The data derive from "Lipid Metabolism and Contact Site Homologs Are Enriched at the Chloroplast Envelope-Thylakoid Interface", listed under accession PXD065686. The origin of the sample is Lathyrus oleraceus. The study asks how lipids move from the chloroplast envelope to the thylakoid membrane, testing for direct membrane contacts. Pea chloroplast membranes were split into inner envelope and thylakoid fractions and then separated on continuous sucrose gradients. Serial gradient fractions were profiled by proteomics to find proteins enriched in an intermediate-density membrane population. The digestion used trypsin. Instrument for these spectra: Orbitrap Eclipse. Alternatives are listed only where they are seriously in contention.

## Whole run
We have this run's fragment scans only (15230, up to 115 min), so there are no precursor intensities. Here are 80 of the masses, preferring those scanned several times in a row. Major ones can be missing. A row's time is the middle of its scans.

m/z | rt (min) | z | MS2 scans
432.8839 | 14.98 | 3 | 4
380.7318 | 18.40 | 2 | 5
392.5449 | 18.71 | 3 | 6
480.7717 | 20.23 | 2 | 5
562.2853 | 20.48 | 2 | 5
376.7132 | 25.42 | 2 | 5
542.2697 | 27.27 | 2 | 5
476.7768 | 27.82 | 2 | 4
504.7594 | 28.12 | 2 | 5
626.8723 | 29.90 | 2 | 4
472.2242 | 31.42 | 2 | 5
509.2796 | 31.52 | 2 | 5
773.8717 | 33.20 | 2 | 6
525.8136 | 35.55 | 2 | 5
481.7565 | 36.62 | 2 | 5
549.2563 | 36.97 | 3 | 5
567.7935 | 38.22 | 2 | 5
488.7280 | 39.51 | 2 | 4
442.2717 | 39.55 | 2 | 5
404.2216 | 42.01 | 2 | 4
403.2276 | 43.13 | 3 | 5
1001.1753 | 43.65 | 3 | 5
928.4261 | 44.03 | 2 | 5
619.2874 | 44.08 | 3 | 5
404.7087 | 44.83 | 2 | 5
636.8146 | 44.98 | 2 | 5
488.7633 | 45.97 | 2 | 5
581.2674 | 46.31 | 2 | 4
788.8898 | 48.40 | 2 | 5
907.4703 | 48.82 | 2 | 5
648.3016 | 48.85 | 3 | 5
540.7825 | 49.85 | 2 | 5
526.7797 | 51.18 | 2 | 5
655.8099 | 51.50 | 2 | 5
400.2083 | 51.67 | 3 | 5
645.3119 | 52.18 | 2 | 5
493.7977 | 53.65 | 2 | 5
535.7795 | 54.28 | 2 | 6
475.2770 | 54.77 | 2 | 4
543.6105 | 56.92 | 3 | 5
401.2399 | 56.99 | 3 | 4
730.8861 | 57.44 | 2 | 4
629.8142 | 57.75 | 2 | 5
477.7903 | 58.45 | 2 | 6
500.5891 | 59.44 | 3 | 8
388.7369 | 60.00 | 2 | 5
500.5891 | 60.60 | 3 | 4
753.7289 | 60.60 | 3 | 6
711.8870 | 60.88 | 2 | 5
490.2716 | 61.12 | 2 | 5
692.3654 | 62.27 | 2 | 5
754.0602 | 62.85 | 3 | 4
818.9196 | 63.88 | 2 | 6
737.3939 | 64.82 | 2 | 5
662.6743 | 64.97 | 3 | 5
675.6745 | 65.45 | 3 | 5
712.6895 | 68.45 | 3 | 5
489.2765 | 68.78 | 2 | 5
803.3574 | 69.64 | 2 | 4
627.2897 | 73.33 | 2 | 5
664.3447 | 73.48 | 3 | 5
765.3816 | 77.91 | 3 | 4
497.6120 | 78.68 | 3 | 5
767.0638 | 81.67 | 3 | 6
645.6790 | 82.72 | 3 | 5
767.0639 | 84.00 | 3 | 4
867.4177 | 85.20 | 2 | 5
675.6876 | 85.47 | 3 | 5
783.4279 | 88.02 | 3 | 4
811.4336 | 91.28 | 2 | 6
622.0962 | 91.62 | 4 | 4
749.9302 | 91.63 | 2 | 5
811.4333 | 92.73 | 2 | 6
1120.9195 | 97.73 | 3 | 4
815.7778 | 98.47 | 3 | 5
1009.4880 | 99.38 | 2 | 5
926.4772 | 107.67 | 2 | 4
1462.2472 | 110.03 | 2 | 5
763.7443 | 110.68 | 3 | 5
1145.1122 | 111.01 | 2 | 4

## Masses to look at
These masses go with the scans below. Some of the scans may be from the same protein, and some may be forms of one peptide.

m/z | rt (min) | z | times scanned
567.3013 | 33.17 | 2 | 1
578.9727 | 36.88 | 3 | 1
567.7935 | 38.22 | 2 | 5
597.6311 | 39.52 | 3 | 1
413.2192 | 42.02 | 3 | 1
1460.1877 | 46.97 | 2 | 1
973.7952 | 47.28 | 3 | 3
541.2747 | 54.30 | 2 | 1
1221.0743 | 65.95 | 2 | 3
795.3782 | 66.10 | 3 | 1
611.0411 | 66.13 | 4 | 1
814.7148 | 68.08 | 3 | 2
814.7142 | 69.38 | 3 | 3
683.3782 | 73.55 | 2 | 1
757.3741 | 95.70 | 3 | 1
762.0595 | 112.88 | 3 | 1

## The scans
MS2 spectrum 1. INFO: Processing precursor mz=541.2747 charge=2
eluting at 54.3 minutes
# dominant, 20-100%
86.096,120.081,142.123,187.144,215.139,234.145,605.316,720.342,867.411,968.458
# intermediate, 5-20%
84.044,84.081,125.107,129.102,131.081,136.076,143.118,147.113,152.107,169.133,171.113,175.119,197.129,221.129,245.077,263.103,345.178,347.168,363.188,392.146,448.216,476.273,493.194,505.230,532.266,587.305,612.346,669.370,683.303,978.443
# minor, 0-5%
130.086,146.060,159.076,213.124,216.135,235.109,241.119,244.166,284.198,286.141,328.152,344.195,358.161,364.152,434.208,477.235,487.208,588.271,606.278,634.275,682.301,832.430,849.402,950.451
Fragment assignments: y1+ +K 147.113 | y2+ +S 234.145 | y3+ +Q[Deamidated] 363.188 | y4+ +I 476.273 | y5+ +E 605.316 | y6+ +D 720.342 | y7+ +F 867.411 | y7++ 434.208 | y8+ +T 968.458 | b2+ +LT 215.139 | b4+ +FD 477.235 | b5+ +E 606.278 | y1-H2O+ 129.102 | y1-NH3+ 130.086 | y2-H2O+ 216.135 | y3-H2O+ 345.178 | y5-H2O+ 587.305 | y7-H2O+ 849.402 | y8-H2O+ 950.451 | b2-H2O+ 197.129 | b3-H2O+ 344.195 | b5-H2O+ 588.271 | a2+ 187.144 | precursor-H2O++ 532.266 | int FD-CO 235.109 | int DE 245.077 | int FD 263.103 | int DEI 358.161 | int TFD 364.152 | int FDE 392.146 | int TFDE 493.194 | int FDEI 505.230 | immonium E-H2O 84.044 | immonium K-NH3 84.081 | immonium L/I 86.096 | immonium F 120.081
Putative peptide: LTFDEIQ[Deamidated]SK
Certainty: 0.99
Next best: n/a
From: Oxygen-evolving enhancer protein 1, chloroplastic (PSBO, P14226)

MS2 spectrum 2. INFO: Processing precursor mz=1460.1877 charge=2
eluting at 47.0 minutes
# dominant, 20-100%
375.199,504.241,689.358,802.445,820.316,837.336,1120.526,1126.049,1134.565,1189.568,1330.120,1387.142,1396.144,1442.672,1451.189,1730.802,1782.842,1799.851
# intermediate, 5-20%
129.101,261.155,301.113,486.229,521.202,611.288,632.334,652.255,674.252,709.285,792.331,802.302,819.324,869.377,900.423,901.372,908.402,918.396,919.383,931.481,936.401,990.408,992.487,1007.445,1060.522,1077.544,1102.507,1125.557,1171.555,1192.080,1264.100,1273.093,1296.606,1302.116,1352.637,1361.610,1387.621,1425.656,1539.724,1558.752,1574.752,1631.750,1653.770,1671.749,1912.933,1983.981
Fragment assignments: y2+ +NK 261.155 | y3+ +N 375.199 | y4+ +E 504.241 | y5+ +K 632.334 | y6+ +G 689.358 | y7+ +L 802.445 | y8+ +E 931.481 | y9+ +E 1060.522 | y10+ +E 1189.568 | y12+ +GD 1361.610 | y14+ +GR 1574.752 | y15+ +G 1631.750 | y17+ +PA 1799.851 | y17++ 900.423 | y18+ +L 1912.933 | y19+ +A 1983.981 | y19++ 992.487 | y21++ +AV 1077.544 | y22++ +N 1134.565 | y23++ +D 1192.080 | y25++ +GY 1302.116 | y26++ +T 1352.637 | y27++ +S 1396.144 | b7+ 652.255 | b9+ +NA 837.336 | b10+ +V 936.401 | b11+ +A 1007.445 | b12+ +L 1120.526 | b17+ 1558.752 | b19+ +GD 1730.802 | b26++ 1273.093 | b27++ +N 1330.120 | b28++ +N 1387.142 | y1-H2O+ 129.101 | y4-H2O+ 486.229 | y10-H2O+ 1171.555 | y17-NH3+ 1782.842 | y22-H2O++ 1125.557 | y22-NH3++ 1126.049 | y27-NH3++ 1387.621 | b9-H2O+ 819.324 | b9-NH3+ 820.316 | b10-H2O+ 918.396 | b10-NH3+ 919.383 | b11-NH3+ 990.408 | b12-H2O+ 1102.507 | b26-H2O++ 1264.100 | precursor-H2O++ 1451.189 | int DNA 301.113
Putative peptide: GASTGYDNAVALPAGGRGDEEELGKENNK
Certainty: 0.99
Next best: n/a
From: Oxygen-evolving enhancer protein 1, chloroplastic (PSBO, P14226)

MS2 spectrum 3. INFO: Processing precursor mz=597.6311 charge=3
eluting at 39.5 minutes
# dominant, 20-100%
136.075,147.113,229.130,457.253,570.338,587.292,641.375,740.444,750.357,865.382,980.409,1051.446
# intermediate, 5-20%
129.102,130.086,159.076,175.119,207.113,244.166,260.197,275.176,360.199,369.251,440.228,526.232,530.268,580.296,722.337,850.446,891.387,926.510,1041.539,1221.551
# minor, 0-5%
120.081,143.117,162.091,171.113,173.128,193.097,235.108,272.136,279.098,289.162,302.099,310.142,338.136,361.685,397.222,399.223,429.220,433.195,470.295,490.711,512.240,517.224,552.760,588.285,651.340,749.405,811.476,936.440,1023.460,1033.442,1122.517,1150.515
Fragment assignments: y1+ +R 175.119 | y3+ +GG 289.162 | y4+ +A 360.199 | y5+ +P 457.253 | y5++ 229.130 | y6+ +L 570.338 | y7+ +A 641.375 | y8+ +V 740.444 | y9+ +A 811.476 | y10+ +N[Deamidated] 926.510 | y11+ +D 1041.539 | b5+ 429.220 | b6+ +T 530.268 | b7+ +G 587.292 | b8+ +Y 750.357 | b9+ +D 865.382 | b9++ 433.195 | b10+ +N[Deamidated] 980.409 | b10++ 490.711 | b11+ +A 1051.446 | b11++ 526.232 | b12+ +V 1150.515 | b13+ +A 1221.551 | y3-NH3+ 272.136 | y5-NH3+ 440.228 | b11-H2O+ 1033.442 | b11-H2O++ 517.224 | a12+ 1122.517 | int AV-CO 143.117 | int AS 159.076 | int AV 171.113 | int YD 279.098 | int DN[Deamidated]A 302.099 | immonium Y 136.075
Putative peptide: GRGASTGYDN[Deamidated]AVALPAGGR
Certainty: 0.99
Next best: n/a
From: Oxygen-evolving enhancer protein 1, chloroplastic (PSBO, P14226)

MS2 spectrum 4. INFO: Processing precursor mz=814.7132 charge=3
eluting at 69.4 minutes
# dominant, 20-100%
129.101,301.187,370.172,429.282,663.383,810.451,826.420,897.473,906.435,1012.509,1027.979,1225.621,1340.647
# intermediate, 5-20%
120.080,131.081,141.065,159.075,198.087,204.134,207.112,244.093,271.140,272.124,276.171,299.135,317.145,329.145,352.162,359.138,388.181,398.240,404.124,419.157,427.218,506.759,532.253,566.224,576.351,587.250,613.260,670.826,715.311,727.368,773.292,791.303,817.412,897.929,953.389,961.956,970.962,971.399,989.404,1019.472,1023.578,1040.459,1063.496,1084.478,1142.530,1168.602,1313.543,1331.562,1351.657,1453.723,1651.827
Fragment assignments: y2+ +GK 204.134 | y3+ +P 301.187 | y4+ +K 429.282 | y5+ +F 576.351 | y6+ +S 663.383 | y7+ +F 810.451 | y9+ +DS 1012.509 | y9++ 506.759 | y11+ +GV 1168.602 | y12+ +G 1225.621 | y13+ +D 1340.647 | y13++ 670.826 | y14+ +I 1453.723 | y14++ 727.368 | y16+ +PT 1651.827 | y16++ 826.420 | y17++ +C[Carbamidomethyl] 906.435 | y18++ +Q[Deamidated] 970.962 | y19++ +N 1027.979 | y20++ +A 1063.496 | y22++ +GT 1142.530 | b2+ +GT 159.075 | b4+ +GT 317.145 | b5+ +A 388.181 | b8+ +NQ[Deamidated]C[Carbamidomethyl] 791.303 | b10+ +PT 989.404 | b14+ 1331.562 | y1-H2O+ 129.101 | y16-H2O++ 817.412 | y17-NH3++ 897.929 | y18-H2O++ 961.956 | y19-NH3++ 1019.472 | b2-H2O+ 141.065 | b3-H2O+ 198.087 | b4-H2O+ 299.135 | b5-H2O+ 370.172 | b7-H2O+ 613.260 | b8-H2O+ 773.292 | b11-H2O+ 1084.478 | b14-H2O+ 1313.543 | a2+ 131.081 | int NQ[Deamidated] 244.093 | int GVD 272.124 | int FK 276.171 | int DGGV 329.145 | int C[Carbamidomethyl]PT 359.138 | int NQ[Deamidated]C[Carbamidomethyl] 404.124 | int PTID 427.218 | immonium F 120.080
Putative peptide: GTGTANQ[Deamidated]C[Carbamidomethyl]PTIDGGVDSFSFKPGK
Certainty: 0.70
Next best: GTGTAN[Deamidated]QC[Carbamidomethyl]PTIDGGVDSFSFKPGK, 0.30
These differ only in where the modification sits.
From: Oxygen-evolving enhancer protein 1, chloroplastic (PSBO, P14226)

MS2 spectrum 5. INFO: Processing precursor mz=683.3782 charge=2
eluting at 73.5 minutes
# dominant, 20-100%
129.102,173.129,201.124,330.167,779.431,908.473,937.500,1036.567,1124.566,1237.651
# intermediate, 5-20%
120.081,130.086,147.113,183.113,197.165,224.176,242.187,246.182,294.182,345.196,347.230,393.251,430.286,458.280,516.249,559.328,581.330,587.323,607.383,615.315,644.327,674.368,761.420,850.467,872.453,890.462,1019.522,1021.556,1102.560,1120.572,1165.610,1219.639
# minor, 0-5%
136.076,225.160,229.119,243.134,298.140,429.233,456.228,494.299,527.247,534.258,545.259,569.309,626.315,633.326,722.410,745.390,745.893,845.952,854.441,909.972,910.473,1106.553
Fragment assignments: y1+ +K 147.113 | y2+ +V 246.182 | y3+ +T 347.230 | y4+ +F 494.299 | y5+ +S 581.330 | y7+ +PT 779.431 | y8+ +E 908.473 | y9+ +L 1021.556 | y10+ +C 1124.566 | y11+ +L 1237.651 | b2+ +KL 242.187 | b3+ +C 345.196 | b4+ +L 458.280 | b5+ +E 587.323 | b8+ +PTS 872.453 | b9+ +F 1019.522 | b10+ +T 1120.572 | b11+ +V 1219.639 | y1-H2O+ 129.102 | y1-NH3+ 130.086 | y7-H2O+ 761.420 | y8-H2O+ 890.462 | y10-H2O+ 1106.553 | b2-H2O+ 224.176 | b2-NH3+ 225.160 | b5-H2O+ 569.309 | b8-H2O+ 854.441 | b10-H2O+ 1102.560 | a4+ 430.286 | a5+ 559.328 | precursor-H2O++ 674.368 | int TV-CO 173.129 | int TV-H2O 183.113 | int TV 201.124 | int LE 243.134 | int PTSFT 534.258 | int PTSFTV 633.326 | immonium F 120.081
Putative peptide: KLCLEPTSFTVK
Certainty: 0.99
Next best: n/a
From: Oxygen-evolving enhancer protein 1, chloroplastic (PSBO, P14226)

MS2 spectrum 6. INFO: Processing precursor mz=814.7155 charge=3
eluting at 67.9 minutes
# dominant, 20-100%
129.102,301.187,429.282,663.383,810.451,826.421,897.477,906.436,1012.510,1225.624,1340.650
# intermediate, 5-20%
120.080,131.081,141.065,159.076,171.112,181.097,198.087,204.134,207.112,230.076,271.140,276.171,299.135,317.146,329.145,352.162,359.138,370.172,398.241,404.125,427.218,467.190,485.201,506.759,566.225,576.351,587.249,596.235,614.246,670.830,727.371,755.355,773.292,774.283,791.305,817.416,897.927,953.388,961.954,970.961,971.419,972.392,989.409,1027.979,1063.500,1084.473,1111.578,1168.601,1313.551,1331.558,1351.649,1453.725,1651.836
Fragment assignments: y2+ +GK 204.134 | y3+ +P 301.187 | y4+ +K 429.282 | y5+ +F 576.351 | y6+ +S 663.383 | y7+ +F 810.451 | y8+ +S 897.477 | y9+ +D 1012.510 | y9++ 506.759 | y10+ +V 1111.578 | y11+ +G 1168.601 | y12+ +G 1225.624 | y13+ +D 1340.650 | y13++ 670.830 | y14+ +I 1453.725 | y14++ 727.371 | y16+ +PT 1651.836 | y16++ 826.421 | y17++ +C[Carbamidomethyl] 906.436 | y18++ +Q[Deamidated] 970.961 | y19++ +N 1027.979 | y20++ +A 1063.500 | b2+ +GT 159.076 | b4+ +GT 317.146 | b8+ 791.305 | b10+ +PT 989.409 | b14+ 1331.558 | y1-H2O+ 129.102 | y16-H2O++ 817.416 | y17-NH3++ 897.927 | y18-H2O++ 961.954 | b2-H2O+ 141.065 | b3-H2O+ 198.087 | b4-H2O+ 299.135 | b5-H2O+ 370.172 | b6-NH3+ 485.201 | b7-NH3+ 614.246 | b8-H2O+ 773.292 | b11-H2O+ 1084.473 | b14-H2O+ 1313.551 | a2+ 131.081 | int DGG 230.076 | int FK 276.171 | int DGGV 329.145 | int C[Carbamidomethyl]PT 359.138 | int NQ[Deamidated]C[Carbamidomethyl] 404.125 | int PTID 427.218 | immonium F 120.080
Putative peptide: GTGTANQ[Deamidated]C[Carbamidomethyl]PTIDGGVDSFSFKPGK
Certainty: 0.80
Next best: GTGTAN[Deamidated]QC[Carbamidomethyl]PTIDGGVDSFSFKPGK, 0.20
These differ only in where the modification sits.
From: Oxygen-evolving enhancer protein 1, chloroplastic (PSBO, P14226)

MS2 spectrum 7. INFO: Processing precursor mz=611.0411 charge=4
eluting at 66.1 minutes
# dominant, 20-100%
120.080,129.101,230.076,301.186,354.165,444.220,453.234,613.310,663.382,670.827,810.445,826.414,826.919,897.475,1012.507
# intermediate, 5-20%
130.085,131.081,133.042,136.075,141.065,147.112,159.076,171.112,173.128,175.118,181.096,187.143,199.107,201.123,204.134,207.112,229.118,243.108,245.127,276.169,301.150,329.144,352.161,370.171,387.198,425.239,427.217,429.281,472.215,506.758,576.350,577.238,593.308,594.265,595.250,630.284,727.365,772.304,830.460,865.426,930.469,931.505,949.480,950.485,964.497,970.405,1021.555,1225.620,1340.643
Fragment assignments: y1+ +K 147.112 | y2+ +G 204.134 | y3+ +P 301.186 | y4+ +K 429.281 | y5+ +F 576.350 | y6+ +S 663.382 | y7+ +F 810.445 | y8+ +S 897.475 | y9+ +D 1012.507 | y9++ 506.758 | y12+ +GGV 1225.620 | y12++ 613.310 | y13+ +D 1340.643 | y13++ 670.827 | y14++ +I 727.365 | y16++ +PT 826.414 | b2+ +GT 159.076 | b7+ 630.284 | y1-H2O+ 129.101 | y1-NH3+ 130.085 | b2-H2O+ 141.065 | b5-H2O+ 370.171 | b8-H2O+ 772.304 | b10-H2O+ 970.405 | a2+ 131.081 | int PT-CO 171.112 | int PT-H2O 181.096 | int PT 199.107 | int ID-CO 201.123 | int ID 229.118 | int DGG 230.076 | int NQ 243.108 | int FK 276.169 | int DGGV 329.144 | int PTID 427.217 | immonium F 120.080 | immonium C(cam) 133.042 | y16++ M+1 826.919
Putative peptide: GTGTANQC[Carbamidomethyl]PTIDGGVDSFSFKPGK
Certainty: 0.99
Next best: n/a
From: Oxygen-evolving enhancer protein 1, chloroplastic (PSBO, P14226)

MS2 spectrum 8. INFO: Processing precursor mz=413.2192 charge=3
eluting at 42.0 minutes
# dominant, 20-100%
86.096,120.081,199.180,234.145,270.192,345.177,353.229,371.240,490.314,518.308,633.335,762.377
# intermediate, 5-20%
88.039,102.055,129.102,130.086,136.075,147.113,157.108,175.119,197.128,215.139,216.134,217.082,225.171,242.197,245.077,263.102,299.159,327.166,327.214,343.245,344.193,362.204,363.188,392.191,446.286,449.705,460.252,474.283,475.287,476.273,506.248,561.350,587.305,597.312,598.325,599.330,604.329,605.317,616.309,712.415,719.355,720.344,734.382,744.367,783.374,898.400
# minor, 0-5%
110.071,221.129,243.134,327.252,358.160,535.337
Against scan 1, this peptide measures about 156.10 Da heavier. Recurring here: that scan's y1+, y2+, y3+, y4+, y5+ and y6+. Shifted by that mass: scan 1's b2+ to 371.240 (b3+ here), b4+ to 633.335 (b5+ here), b5+ to 762.377 (b6+ here).
Fragment assignments: y1+ +K 147.113 | y2+ +S 234.145 | y3+ +Q[Deamidated] 363.188 | y4+ +I 476.273 | y5+ +E 605.317 | y6+ +D 720.344 | b2+ +RL 270.192 | b3+ +T 371.240 | b4+ +F 518.308 | b5+ +D 633.335 | b6+ +E 762.377 | y1-H2O+ 129.102 | y1-NH3+ 130.086 | y2-H2O+ 216.134 | y3-H2O+ 345.177 | y5-H2O+ 587.305 | b3-H2O+ 353.229 | b5-NH3+ 616.309 | b6-H2O+ 744.367 | a2+ 242.197 | a3+ 343.245 | a4+ 490.314 | a6+ 734.382 | int LT-H2O 197.128 | int LT 215.139 | int Q[Deamidated]S 217.082 | int EI 243.134 | int DE 245.077 | int FD 263.102 | int DEI 358.160 | immonium L/I 86.096 | immonium D 88.039 | immonium E 102.055 | immonium F 120.081
Putative peptide: RLTFDEIQ[Deamidated]SK
Certainty: 0.90
Next best: n/a
From: Oxygen-evolving enhancer protein 1, chloroplastic (PSBO, P14226)

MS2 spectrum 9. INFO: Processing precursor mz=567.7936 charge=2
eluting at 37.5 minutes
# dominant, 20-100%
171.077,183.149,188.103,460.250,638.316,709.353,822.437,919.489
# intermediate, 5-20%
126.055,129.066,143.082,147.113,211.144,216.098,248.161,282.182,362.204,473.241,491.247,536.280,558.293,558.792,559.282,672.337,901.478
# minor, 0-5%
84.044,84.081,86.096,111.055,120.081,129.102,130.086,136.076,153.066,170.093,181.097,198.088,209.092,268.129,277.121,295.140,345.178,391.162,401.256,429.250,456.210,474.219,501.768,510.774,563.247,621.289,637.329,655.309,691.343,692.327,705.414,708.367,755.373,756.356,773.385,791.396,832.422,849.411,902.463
Fragment assignments: y1+ +K 147.113 | y2+ +T 248.161 | y3+ +N 362.204 | y4+ +Q[Deamidated] 491.247 | y5+ +F 638.316 | y6+ +A 709.353 | y7+ +L 822.437 | y8+ +P 919.489 | y8++ 460.250 | y9++ +T 510.774 | b2+ +NT 216.098 | b7+ 773.385 | y1-H2O+ 129.102 | y1-NH3+ 130.086 | y3-NH3+ 345.178 | y4-H2O+ 473.241 | y4-NH3+ 474.219 | y5-NH3+ 621.289 | y6-H2O+ 691.343 | y6-NH3+ 692.327 | y8-H2O+ 901.478 | y8-NH3+ 902.463 | y9-H2O++ 501.768 | b2-H2O+ 198.088 | b3-H2O+ 295.140 | b7-H2O+ 755.373 | b7-NH3+ 756.356 | a2+ 188.103 | precursor-H2O++ 558.792 | precursor-NH3++ 559.282 | int PL-CO 183.149 | int PL 211.144 | int FQ[Deamidated] 277.121 | int PLA 282.182 | int FQ[Deamidated]N 391.162 | int PLAF 429.250 | int PLAFQ[Deamidated] 558.293 | int PLAFQ[Deamidated]N 672.337 | immonium K-NH3 84.081 | immonium L/I 86.096 | immonium F 120.081
Putative peptide: NTPLAFQ[Deamidated]NTK
Certainty: 0.99
Next best: n/a
From: Oxygen-evolving enhancer protein 1, chloroplastic (PSBO, P14226)

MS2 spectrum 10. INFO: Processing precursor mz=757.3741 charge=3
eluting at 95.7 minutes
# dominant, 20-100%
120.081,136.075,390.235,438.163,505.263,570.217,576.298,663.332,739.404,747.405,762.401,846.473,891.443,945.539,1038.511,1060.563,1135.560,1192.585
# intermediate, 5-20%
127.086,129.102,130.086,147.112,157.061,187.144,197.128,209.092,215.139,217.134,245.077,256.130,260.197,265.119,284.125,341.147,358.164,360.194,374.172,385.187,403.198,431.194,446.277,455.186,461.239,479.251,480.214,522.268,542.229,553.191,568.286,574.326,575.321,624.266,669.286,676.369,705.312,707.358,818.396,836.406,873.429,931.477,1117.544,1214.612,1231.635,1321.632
Fragment assignments: y1+ +K 147.112 | y4+ +GSV 390.235 | y5+ +D 505.263 | y6+ +A 576.298 | y7+ +S 663.332 | y8+ +V 762.401 | y9+ +E 891.443 | y10+ +F 1038.511 | y11++ +P 568.286 | y12+ +G 1192.585 | y13+ +E 1321.632 | b2+ +LT 215.139 | b4+ +YT 479.251 | b6+ +LD 707.358 | b7+ +E 836.406 | b10+ +IEG 1135.560 | y1-H2O+ 129.102 | y1-NH3+ 130.086 | y9-H2O+ 873.429 | b2-H2O+ 197.128 | b3-H2O+ 360.194 | b4-H2O+ 461.239 | b5-H2O+ 574.326 | b7-H2O+ 818.396 | b8-H2O+ 931.477 | b10-H2O+ 1117.544 | a2+ 187.144 | int DE 245.077 | int TY 265.119 | int EGP 284.125 | int LDE 358.164 | int PFE 374.172 | int EGPF 431.194 | immonium F 120.081 | immonium Y 136.075
Putative peptide: LTYTLDEIEGPFEVSADGSVK
Certainty: 0.99
Next best: n/a
From: Oxygen-evolving enhancer protein 1, chloroplastic (PSBO, P14226)

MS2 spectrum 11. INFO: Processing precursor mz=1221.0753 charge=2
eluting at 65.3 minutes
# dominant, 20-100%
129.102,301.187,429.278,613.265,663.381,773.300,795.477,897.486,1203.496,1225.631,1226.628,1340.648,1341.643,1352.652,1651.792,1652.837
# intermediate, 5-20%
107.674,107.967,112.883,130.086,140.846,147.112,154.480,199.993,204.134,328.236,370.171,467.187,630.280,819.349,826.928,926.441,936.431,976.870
Same neutral mass as scan 7, in a different charge state. Recurring here: scan 7's y1+, y2+, y3+, y4+, y6+, y8+, y12+ and y13+.
Fragment assignments: y1+ +K 147.112 | y2+ +G 204.134 | y3+ +P 301.187 | y4+ +K 429.278 | y6+ +SF 663.381 | y8+ +SF 897.486 | y12+ 1225.631 | y13+ +D 1340.648 | b7+ 630.280 | y1-H2O+ 129.102 | y1-NH3+ 130.086 | b5-H2O+ 370.171 | b7-NH3+ 613.265 | b8-NH3+ 773.300 | y12+ M+1 1226.628 | y13+ M+1 1341.643
Putative peptide: GTGTANQC[Carbamidomethyl]PTIDGGVDSFSFKPGK
Certainty: 0.90
Next best: n/a
From: Oxygen-evolving enhancer protein 1, chloroplastic (PSBO, P14226)

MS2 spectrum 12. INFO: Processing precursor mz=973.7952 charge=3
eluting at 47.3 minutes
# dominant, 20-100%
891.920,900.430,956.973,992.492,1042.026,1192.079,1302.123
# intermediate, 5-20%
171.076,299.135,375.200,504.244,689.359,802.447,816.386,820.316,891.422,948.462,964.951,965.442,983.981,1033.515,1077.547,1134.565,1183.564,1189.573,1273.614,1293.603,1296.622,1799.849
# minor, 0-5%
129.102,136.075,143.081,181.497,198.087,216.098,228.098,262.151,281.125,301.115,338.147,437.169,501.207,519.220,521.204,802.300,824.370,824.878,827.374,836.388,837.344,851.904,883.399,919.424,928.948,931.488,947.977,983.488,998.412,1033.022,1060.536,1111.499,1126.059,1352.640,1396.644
Same neutral mass as scan 2, at another charge and at about the same time. Shared peaks include that scan's y17+, y17++, y19++, y21++, y22++, y23++, y25++ and y26++.
Fragment assignments: y3+ +NNK 375.200 | y4+ +E 504.244 | y6+ +GK 689.359 | y7+ +L 802.447 | y8+ +E 931.488 | y9+ +E 1060.536 | y10+ +E 1189.573 | y15++ 816.386 | y16++ +A 851.904 | y17+ +P 1799.849 | y17++ 900.430 | y18++ +L 956.973 | y19++ +A 992.492 | y20++ +V 1042.026 | y21++ +A 1077.547 | y22++ +N 1134.565 | y23++ +D 1192.079 | y24++ +Y 1273.614 | y25++ +G 1302.123 | y26++ +T 1352.640 | b3+ +GAS 216.098 | b9+ 837.344 | y1-H2O+ 129.102 | y17-H2O++ 891.422 | y17-NH3++ 891.920 | y18-NH3++ 948.462 | y19-H2O++ 983.488 | y19-NH3++ 983.981 | y20-H2O++ 1033.022 | y20-NH3++ 1033.515 | y22-NH3++ 1126.059 | y23-NH3++ 1183.564 | y25-NH3++ 1293.603 | b3-H2O+ 198.087 | b4-H2O+ 299.135 | b6-H2O+ 519.220 | b9-NH3+ 820.316 | int DNA 301.115 | int TGYD 437.169 | immonium Y 136.075
Putative peptide: GASTGYDNAVALPAGGRGDEEELGKENNK
Certainty: 0.99
Next best: n/a
From: Oxygen-evolving enhancer protein 1, chloroplastic (PSBO, P14226)

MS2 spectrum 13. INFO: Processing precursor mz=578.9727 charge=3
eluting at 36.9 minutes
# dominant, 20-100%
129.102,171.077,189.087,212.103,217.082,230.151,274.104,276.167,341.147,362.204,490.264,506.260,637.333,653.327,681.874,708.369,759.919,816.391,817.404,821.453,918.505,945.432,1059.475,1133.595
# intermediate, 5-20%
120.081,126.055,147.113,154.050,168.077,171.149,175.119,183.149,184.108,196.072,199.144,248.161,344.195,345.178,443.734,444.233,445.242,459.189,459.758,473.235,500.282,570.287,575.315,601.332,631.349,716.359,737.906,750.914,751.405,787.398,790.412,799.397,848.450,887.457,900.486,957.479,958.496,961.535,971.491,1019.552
Against scan 9, the neutral mass is about 600.32 Da heavier. The peaks in common include scan 9's y1+, y2+ and y3+.
Fragment assignments: y1+ +K 147.113 | y2+ +T 248.161 | y3+ +N 362.204 | y4+ +Q 490.264 | y5+ +F 637.333 | y6+ +A 708.369 | y7+ +L 821.453 | y8+ +P 918.505 | y8++ 459.758 | y9+ +T 1019.552 | y10+ +N 1133.595 | y11++ +K 631.349 | y12++ +T 681.874 | y14++ +GV 759.919 | b2+ +SE 217.082 | b3+ +G 274.104 | b7+ 716.359 | b8+ +T 817.404 | y1-H2O+ 129.102 | y2-H2O+ 230.151 | y3-H2O+ 344.195 | y3-NH3+ 345.178 | y4-NH3+ 473.235 | y14-H2O++ 750.914 | y14-NH3++ 751.405 | b8-H2O+ 799.397 | a2+ 189.087 | int TKNT 445.242 | immonium F 120.081
Putative peptide: SEGVTKNTPLAFQNTK
Certainty: 0.99
Next best: n/a
From: Oxygen-evolving enhancer protein 1, chloroplastic (PSBO, P14226)

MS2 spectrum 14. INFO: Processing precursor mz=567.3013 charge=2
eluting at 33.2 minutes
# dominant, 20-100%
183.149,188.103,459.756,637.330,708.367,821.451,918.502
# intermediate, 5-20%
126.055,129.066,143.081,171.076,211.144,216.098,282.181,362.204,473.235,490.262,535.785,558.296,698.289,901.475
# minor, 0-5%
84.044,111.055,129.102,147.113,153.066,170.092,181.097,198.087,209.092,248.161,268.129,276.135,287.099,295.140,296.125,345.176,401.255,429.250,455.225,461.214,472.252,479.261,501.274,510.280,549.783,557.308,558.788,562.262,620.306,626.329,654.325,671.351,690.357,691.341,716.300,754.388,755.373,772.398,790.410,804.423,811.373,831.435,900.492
Against scan 9, the neutral mass is about 0.98 Da lighter. The peaks in common include that scan's b2+, y1+, y2+ and y3+. Shifted by that mass: scan 9's b7+ to 772.398, y4+ to 490.262, y5+ to 637.330, y6+ to 708.367, y7+ to 821.451.
Fragment assignments: y1+ +K 147.113 | y2+ +T 248.161 | y3+ +N 362.204 | y4+ +Q 490.262 | y5+ +F 637.330 | y6+ +A 708.367 | y7+ +L 821.451 | y8+ +P 918.502 | y8++ 459.756 | y9++ +T 510.280 | b2+ +NT 216.098 | b7+ 772.398 | y1-H2O+ 129.102 | y3-NH3+ 345.176 | y4-H2O+ 472.252 | y4-NH3+ 473.235 | y5-NH3+ 620.306 | y6-H2O+ 690.357 | y6-NH3+ 691.341 | y7-NH3+ 804.423 | y8-H2O+ 900.492 | y8-NH3+ 901.475 | y9-H2O++ 501.274 | b2-H2O+ 198.087 | b3-H2O+ 295.140 | b3-NH3+ 296.125 | b5-H2O+ 479.261 | b6-H2O+ 626.329 | b7-H2O+ 754.388 | b7-NH3+ 755.373 | a2+ 188.103 | precursor-H2O++ 558.296 | precursor-NH3++ 558.788 | int PL-CO 183.149 | int PL 211.144 | int FQ 276.135 | int PLA 282.181 | int PLAF 429.250 | int AFQN 461.214 | int PLAFQ 557.308 | int PLAFQN 671.351 | immonium Q-NH3 84.044
Putative peptide: NTPLAFQNTK
Certainty: 0.99
Next best: n/a
From: Oxygen-evolving enhancer protein 1, chloroplastic (PSBO, P14226)

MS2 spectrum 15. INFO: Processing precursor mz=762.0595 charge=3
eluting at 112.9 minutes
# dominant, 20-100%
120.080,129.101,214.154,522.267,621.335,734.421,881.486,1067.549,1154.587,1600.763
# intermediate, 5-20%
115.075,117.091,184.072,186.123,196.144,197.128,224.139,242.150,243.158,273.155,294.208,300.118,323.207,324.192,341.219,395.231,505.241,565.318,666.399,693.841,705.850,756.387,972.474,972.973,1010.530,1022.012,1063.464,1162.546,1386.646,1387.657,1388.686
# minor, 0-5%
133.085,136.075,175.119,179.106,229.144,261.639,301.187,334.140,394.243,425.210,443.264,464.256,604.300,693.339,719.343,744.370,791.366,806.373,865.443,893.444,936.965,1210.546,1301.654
Fragment assignments: y1+ +R 175.119 | y3+ +SY 425.210 | y4+ +P 522.267 | y4++ 261.639 | y5+ +V 621.335 | y6+ +L 734.421 | y7+ +F 881.486 | y8+ +E 1010.530 | y9+ +G 1067.549 | y10+ +S 1154.587 | y11+ +F 1301.654 | y12+ +S 1388.686 | y14+ +PD 1600.763 | y16++ +GK 893.444 | y17++ +S 936.965 | y18++ +A 972.474 | y19++ +V 1022.012 | b2+ +QL 242.150 | b3+ +V 341.219 | y4-NH3+ 505.241 | b2-H2O+ 224.139 | b3-H2O+ 323.207 | b3-NH3+ 324.192 | b4-H2O+ 394.243 | b4-NH3+ 395.231 | b7-H2O+ 666.399 | b14-NH3+ 1386.646 | b14-H2O++ 693.339 | a2+ 214.154 | precursor-NH3+++ 756.387 | int GK 186.123 | int VP 197.128 | int SGK 273.155 | int PDS 300.118 | int GEF 334.140 | immonium F 120.080 | immonium Y 136.075 | b14-H2O++ M+1 693.841 | y18++ M+1 972.973 | b14-NH3+ M+1 1387.657
Putative peptide: QLVASGKPDSFSGEFLVPSYR
Certainty: 0.99
Next best: n/a
From: Oxygen-evolving enhancer protein 1, chloroplastic (PSBO, P14226)

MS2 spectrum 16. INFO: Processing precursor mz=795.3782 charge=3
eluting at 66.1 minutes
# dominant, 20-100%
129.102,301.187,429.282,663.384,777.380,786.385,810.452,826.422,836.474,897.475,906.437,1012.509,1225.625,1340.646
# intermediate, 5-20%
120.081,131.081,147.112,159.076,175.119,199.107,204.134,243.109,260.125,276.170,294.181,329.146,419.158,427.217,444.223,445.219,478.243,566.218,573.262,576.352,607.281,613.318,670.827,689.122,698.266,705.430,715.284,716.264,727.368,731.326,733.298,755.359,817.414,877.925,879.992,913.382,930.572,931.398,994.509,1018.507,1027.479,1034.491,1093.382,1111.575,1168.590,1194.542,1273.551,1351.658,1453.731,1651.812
Compared with scan 7, the neutral mass is about 57.02 Da lighter. Recurring here: that scan's y8+, y9+, y12+, y12++, y13+, y13++, y14++ and y16++. Moved by the same mass: that scan's b7+ to 573.262 (b6+ here).
Fragment assignments: y1+ +K 147.112 | y2+ +G 204.134 | y3+ +P 301.187 | y4+ +K 429.282 | y5+ +F 576.352 | y6+ +S 663.384 | y7+ +F 810.452 | y8+ +S 897.475 | y9+ +D 1012.509 | y10+ +V 1111.575 | y11+ +G 1168.590 | y12+ +G 1225.625 | y12++ 613.318 | y13+ +D 1340.646 | y13++ 670.827 | y14+ +I 1453.731 | y14++ 727.368 | y16+ +PT 1651.812 | y16++ 826.422 | y17++ +C[Carbamidomethyl] 906.437 | y19++ +NQ 1027.479 | b2+ +TG 159.076 | b3+ +T 260.125 | b6+ +ANQ 573.262 | b7+ +C[Carbamidomethyl] 733.298 | b9+ +PT 931.398 | b13+ 1273.551 | y1-H2O+ 129.102 | y9-H2O+ 994.509 | y16-H2O++ 817.414 | b7-H2O+ 715.284 | b7-NH3+ 716.264 | b9-H2O+ 913.382 | a2+ 131.081 | int PT 199.107 | int NQ 243.109 | int FK 276.170 | int DGGV 329.146 | int PTID 427.217 | immonium F 120.081
Putative peptide: TGTANQC[Carbamidomethyl]PTIDGGVDSFSFKPGK
Certainty: 0.99
Next best: n/a
From: Oxygen-evolving enhancer protein 1, chloroplastic (PSBO, P14226)

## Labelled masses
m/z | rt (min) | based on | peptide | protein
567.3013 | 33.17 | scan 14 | NTPLAFQNTK | PSBO
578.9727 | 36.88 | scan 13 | SEGVTKNTPLAFQNTK | PSBO
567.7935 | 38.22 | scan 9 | NTPLAFQ[Deamidated]NTK | PSBO
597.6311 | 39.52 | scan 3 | GRGASTGYDN[Deamidated]AVALPAGGR | PSBO
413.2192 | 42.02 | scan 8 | RLTFDEIQ[Deamidated]SK | PSBO
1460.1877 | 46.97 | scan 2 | GASTGYDNAVALPAGGRGDEEELGKENNK | PSBO
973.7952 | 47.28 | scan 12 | GASTGYDNAVALPAGGRGDEEELGKENNK | PSBO
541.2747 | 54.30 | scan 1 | LTFDEIQ[Deamidated]SK | PSBO
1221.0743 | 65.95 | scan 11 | GTGTANQC[Carbamidomethyl]PTIDGGVDSFSFKPGK | PSBO
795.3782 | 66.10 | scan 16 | TGTANQC[Carbamidomethyl]PTIDGGVDSFSFKPGK | PSBO
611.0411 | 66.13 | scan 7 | GTGTANQC[Carbamidomethyl]PTIDGGVDSFSFKPGK | PSBO
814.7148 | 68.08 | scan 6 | GTGTANQ[Deamidated]C[Carbamidomethyl]PTIDGGVDSFSFKPGK (site uncertain) | PSBO
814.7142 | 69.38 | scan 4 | GTGTANQ[Deamidated]C[Carbamidomethyl]PTIDGGVDSFSFKPGK (site uncertain) | PSBO
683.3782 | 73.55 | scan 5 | KLCLEPTSFTVK | PSBO
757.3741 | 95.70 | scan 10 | LTYTLDEIEGPFEVSADGSVK | PSBO
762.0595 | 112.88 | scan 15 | QLVASGKPDSFSGEFLVPSYR | PSBO

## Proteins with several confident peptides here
- Scans 1, 2, 3, 4, 5, 6, 7, 8, 9, 10, 11, 12, 13, 14, 15 and 16: 11 peptides of Oxygen-evolving enhancer protein 1, chloroplastic (PSBO, P14226). These scans cover residues 87-96, 103-126, 131-158, 163-183, 213-233 and 242-272 of its 329 residues.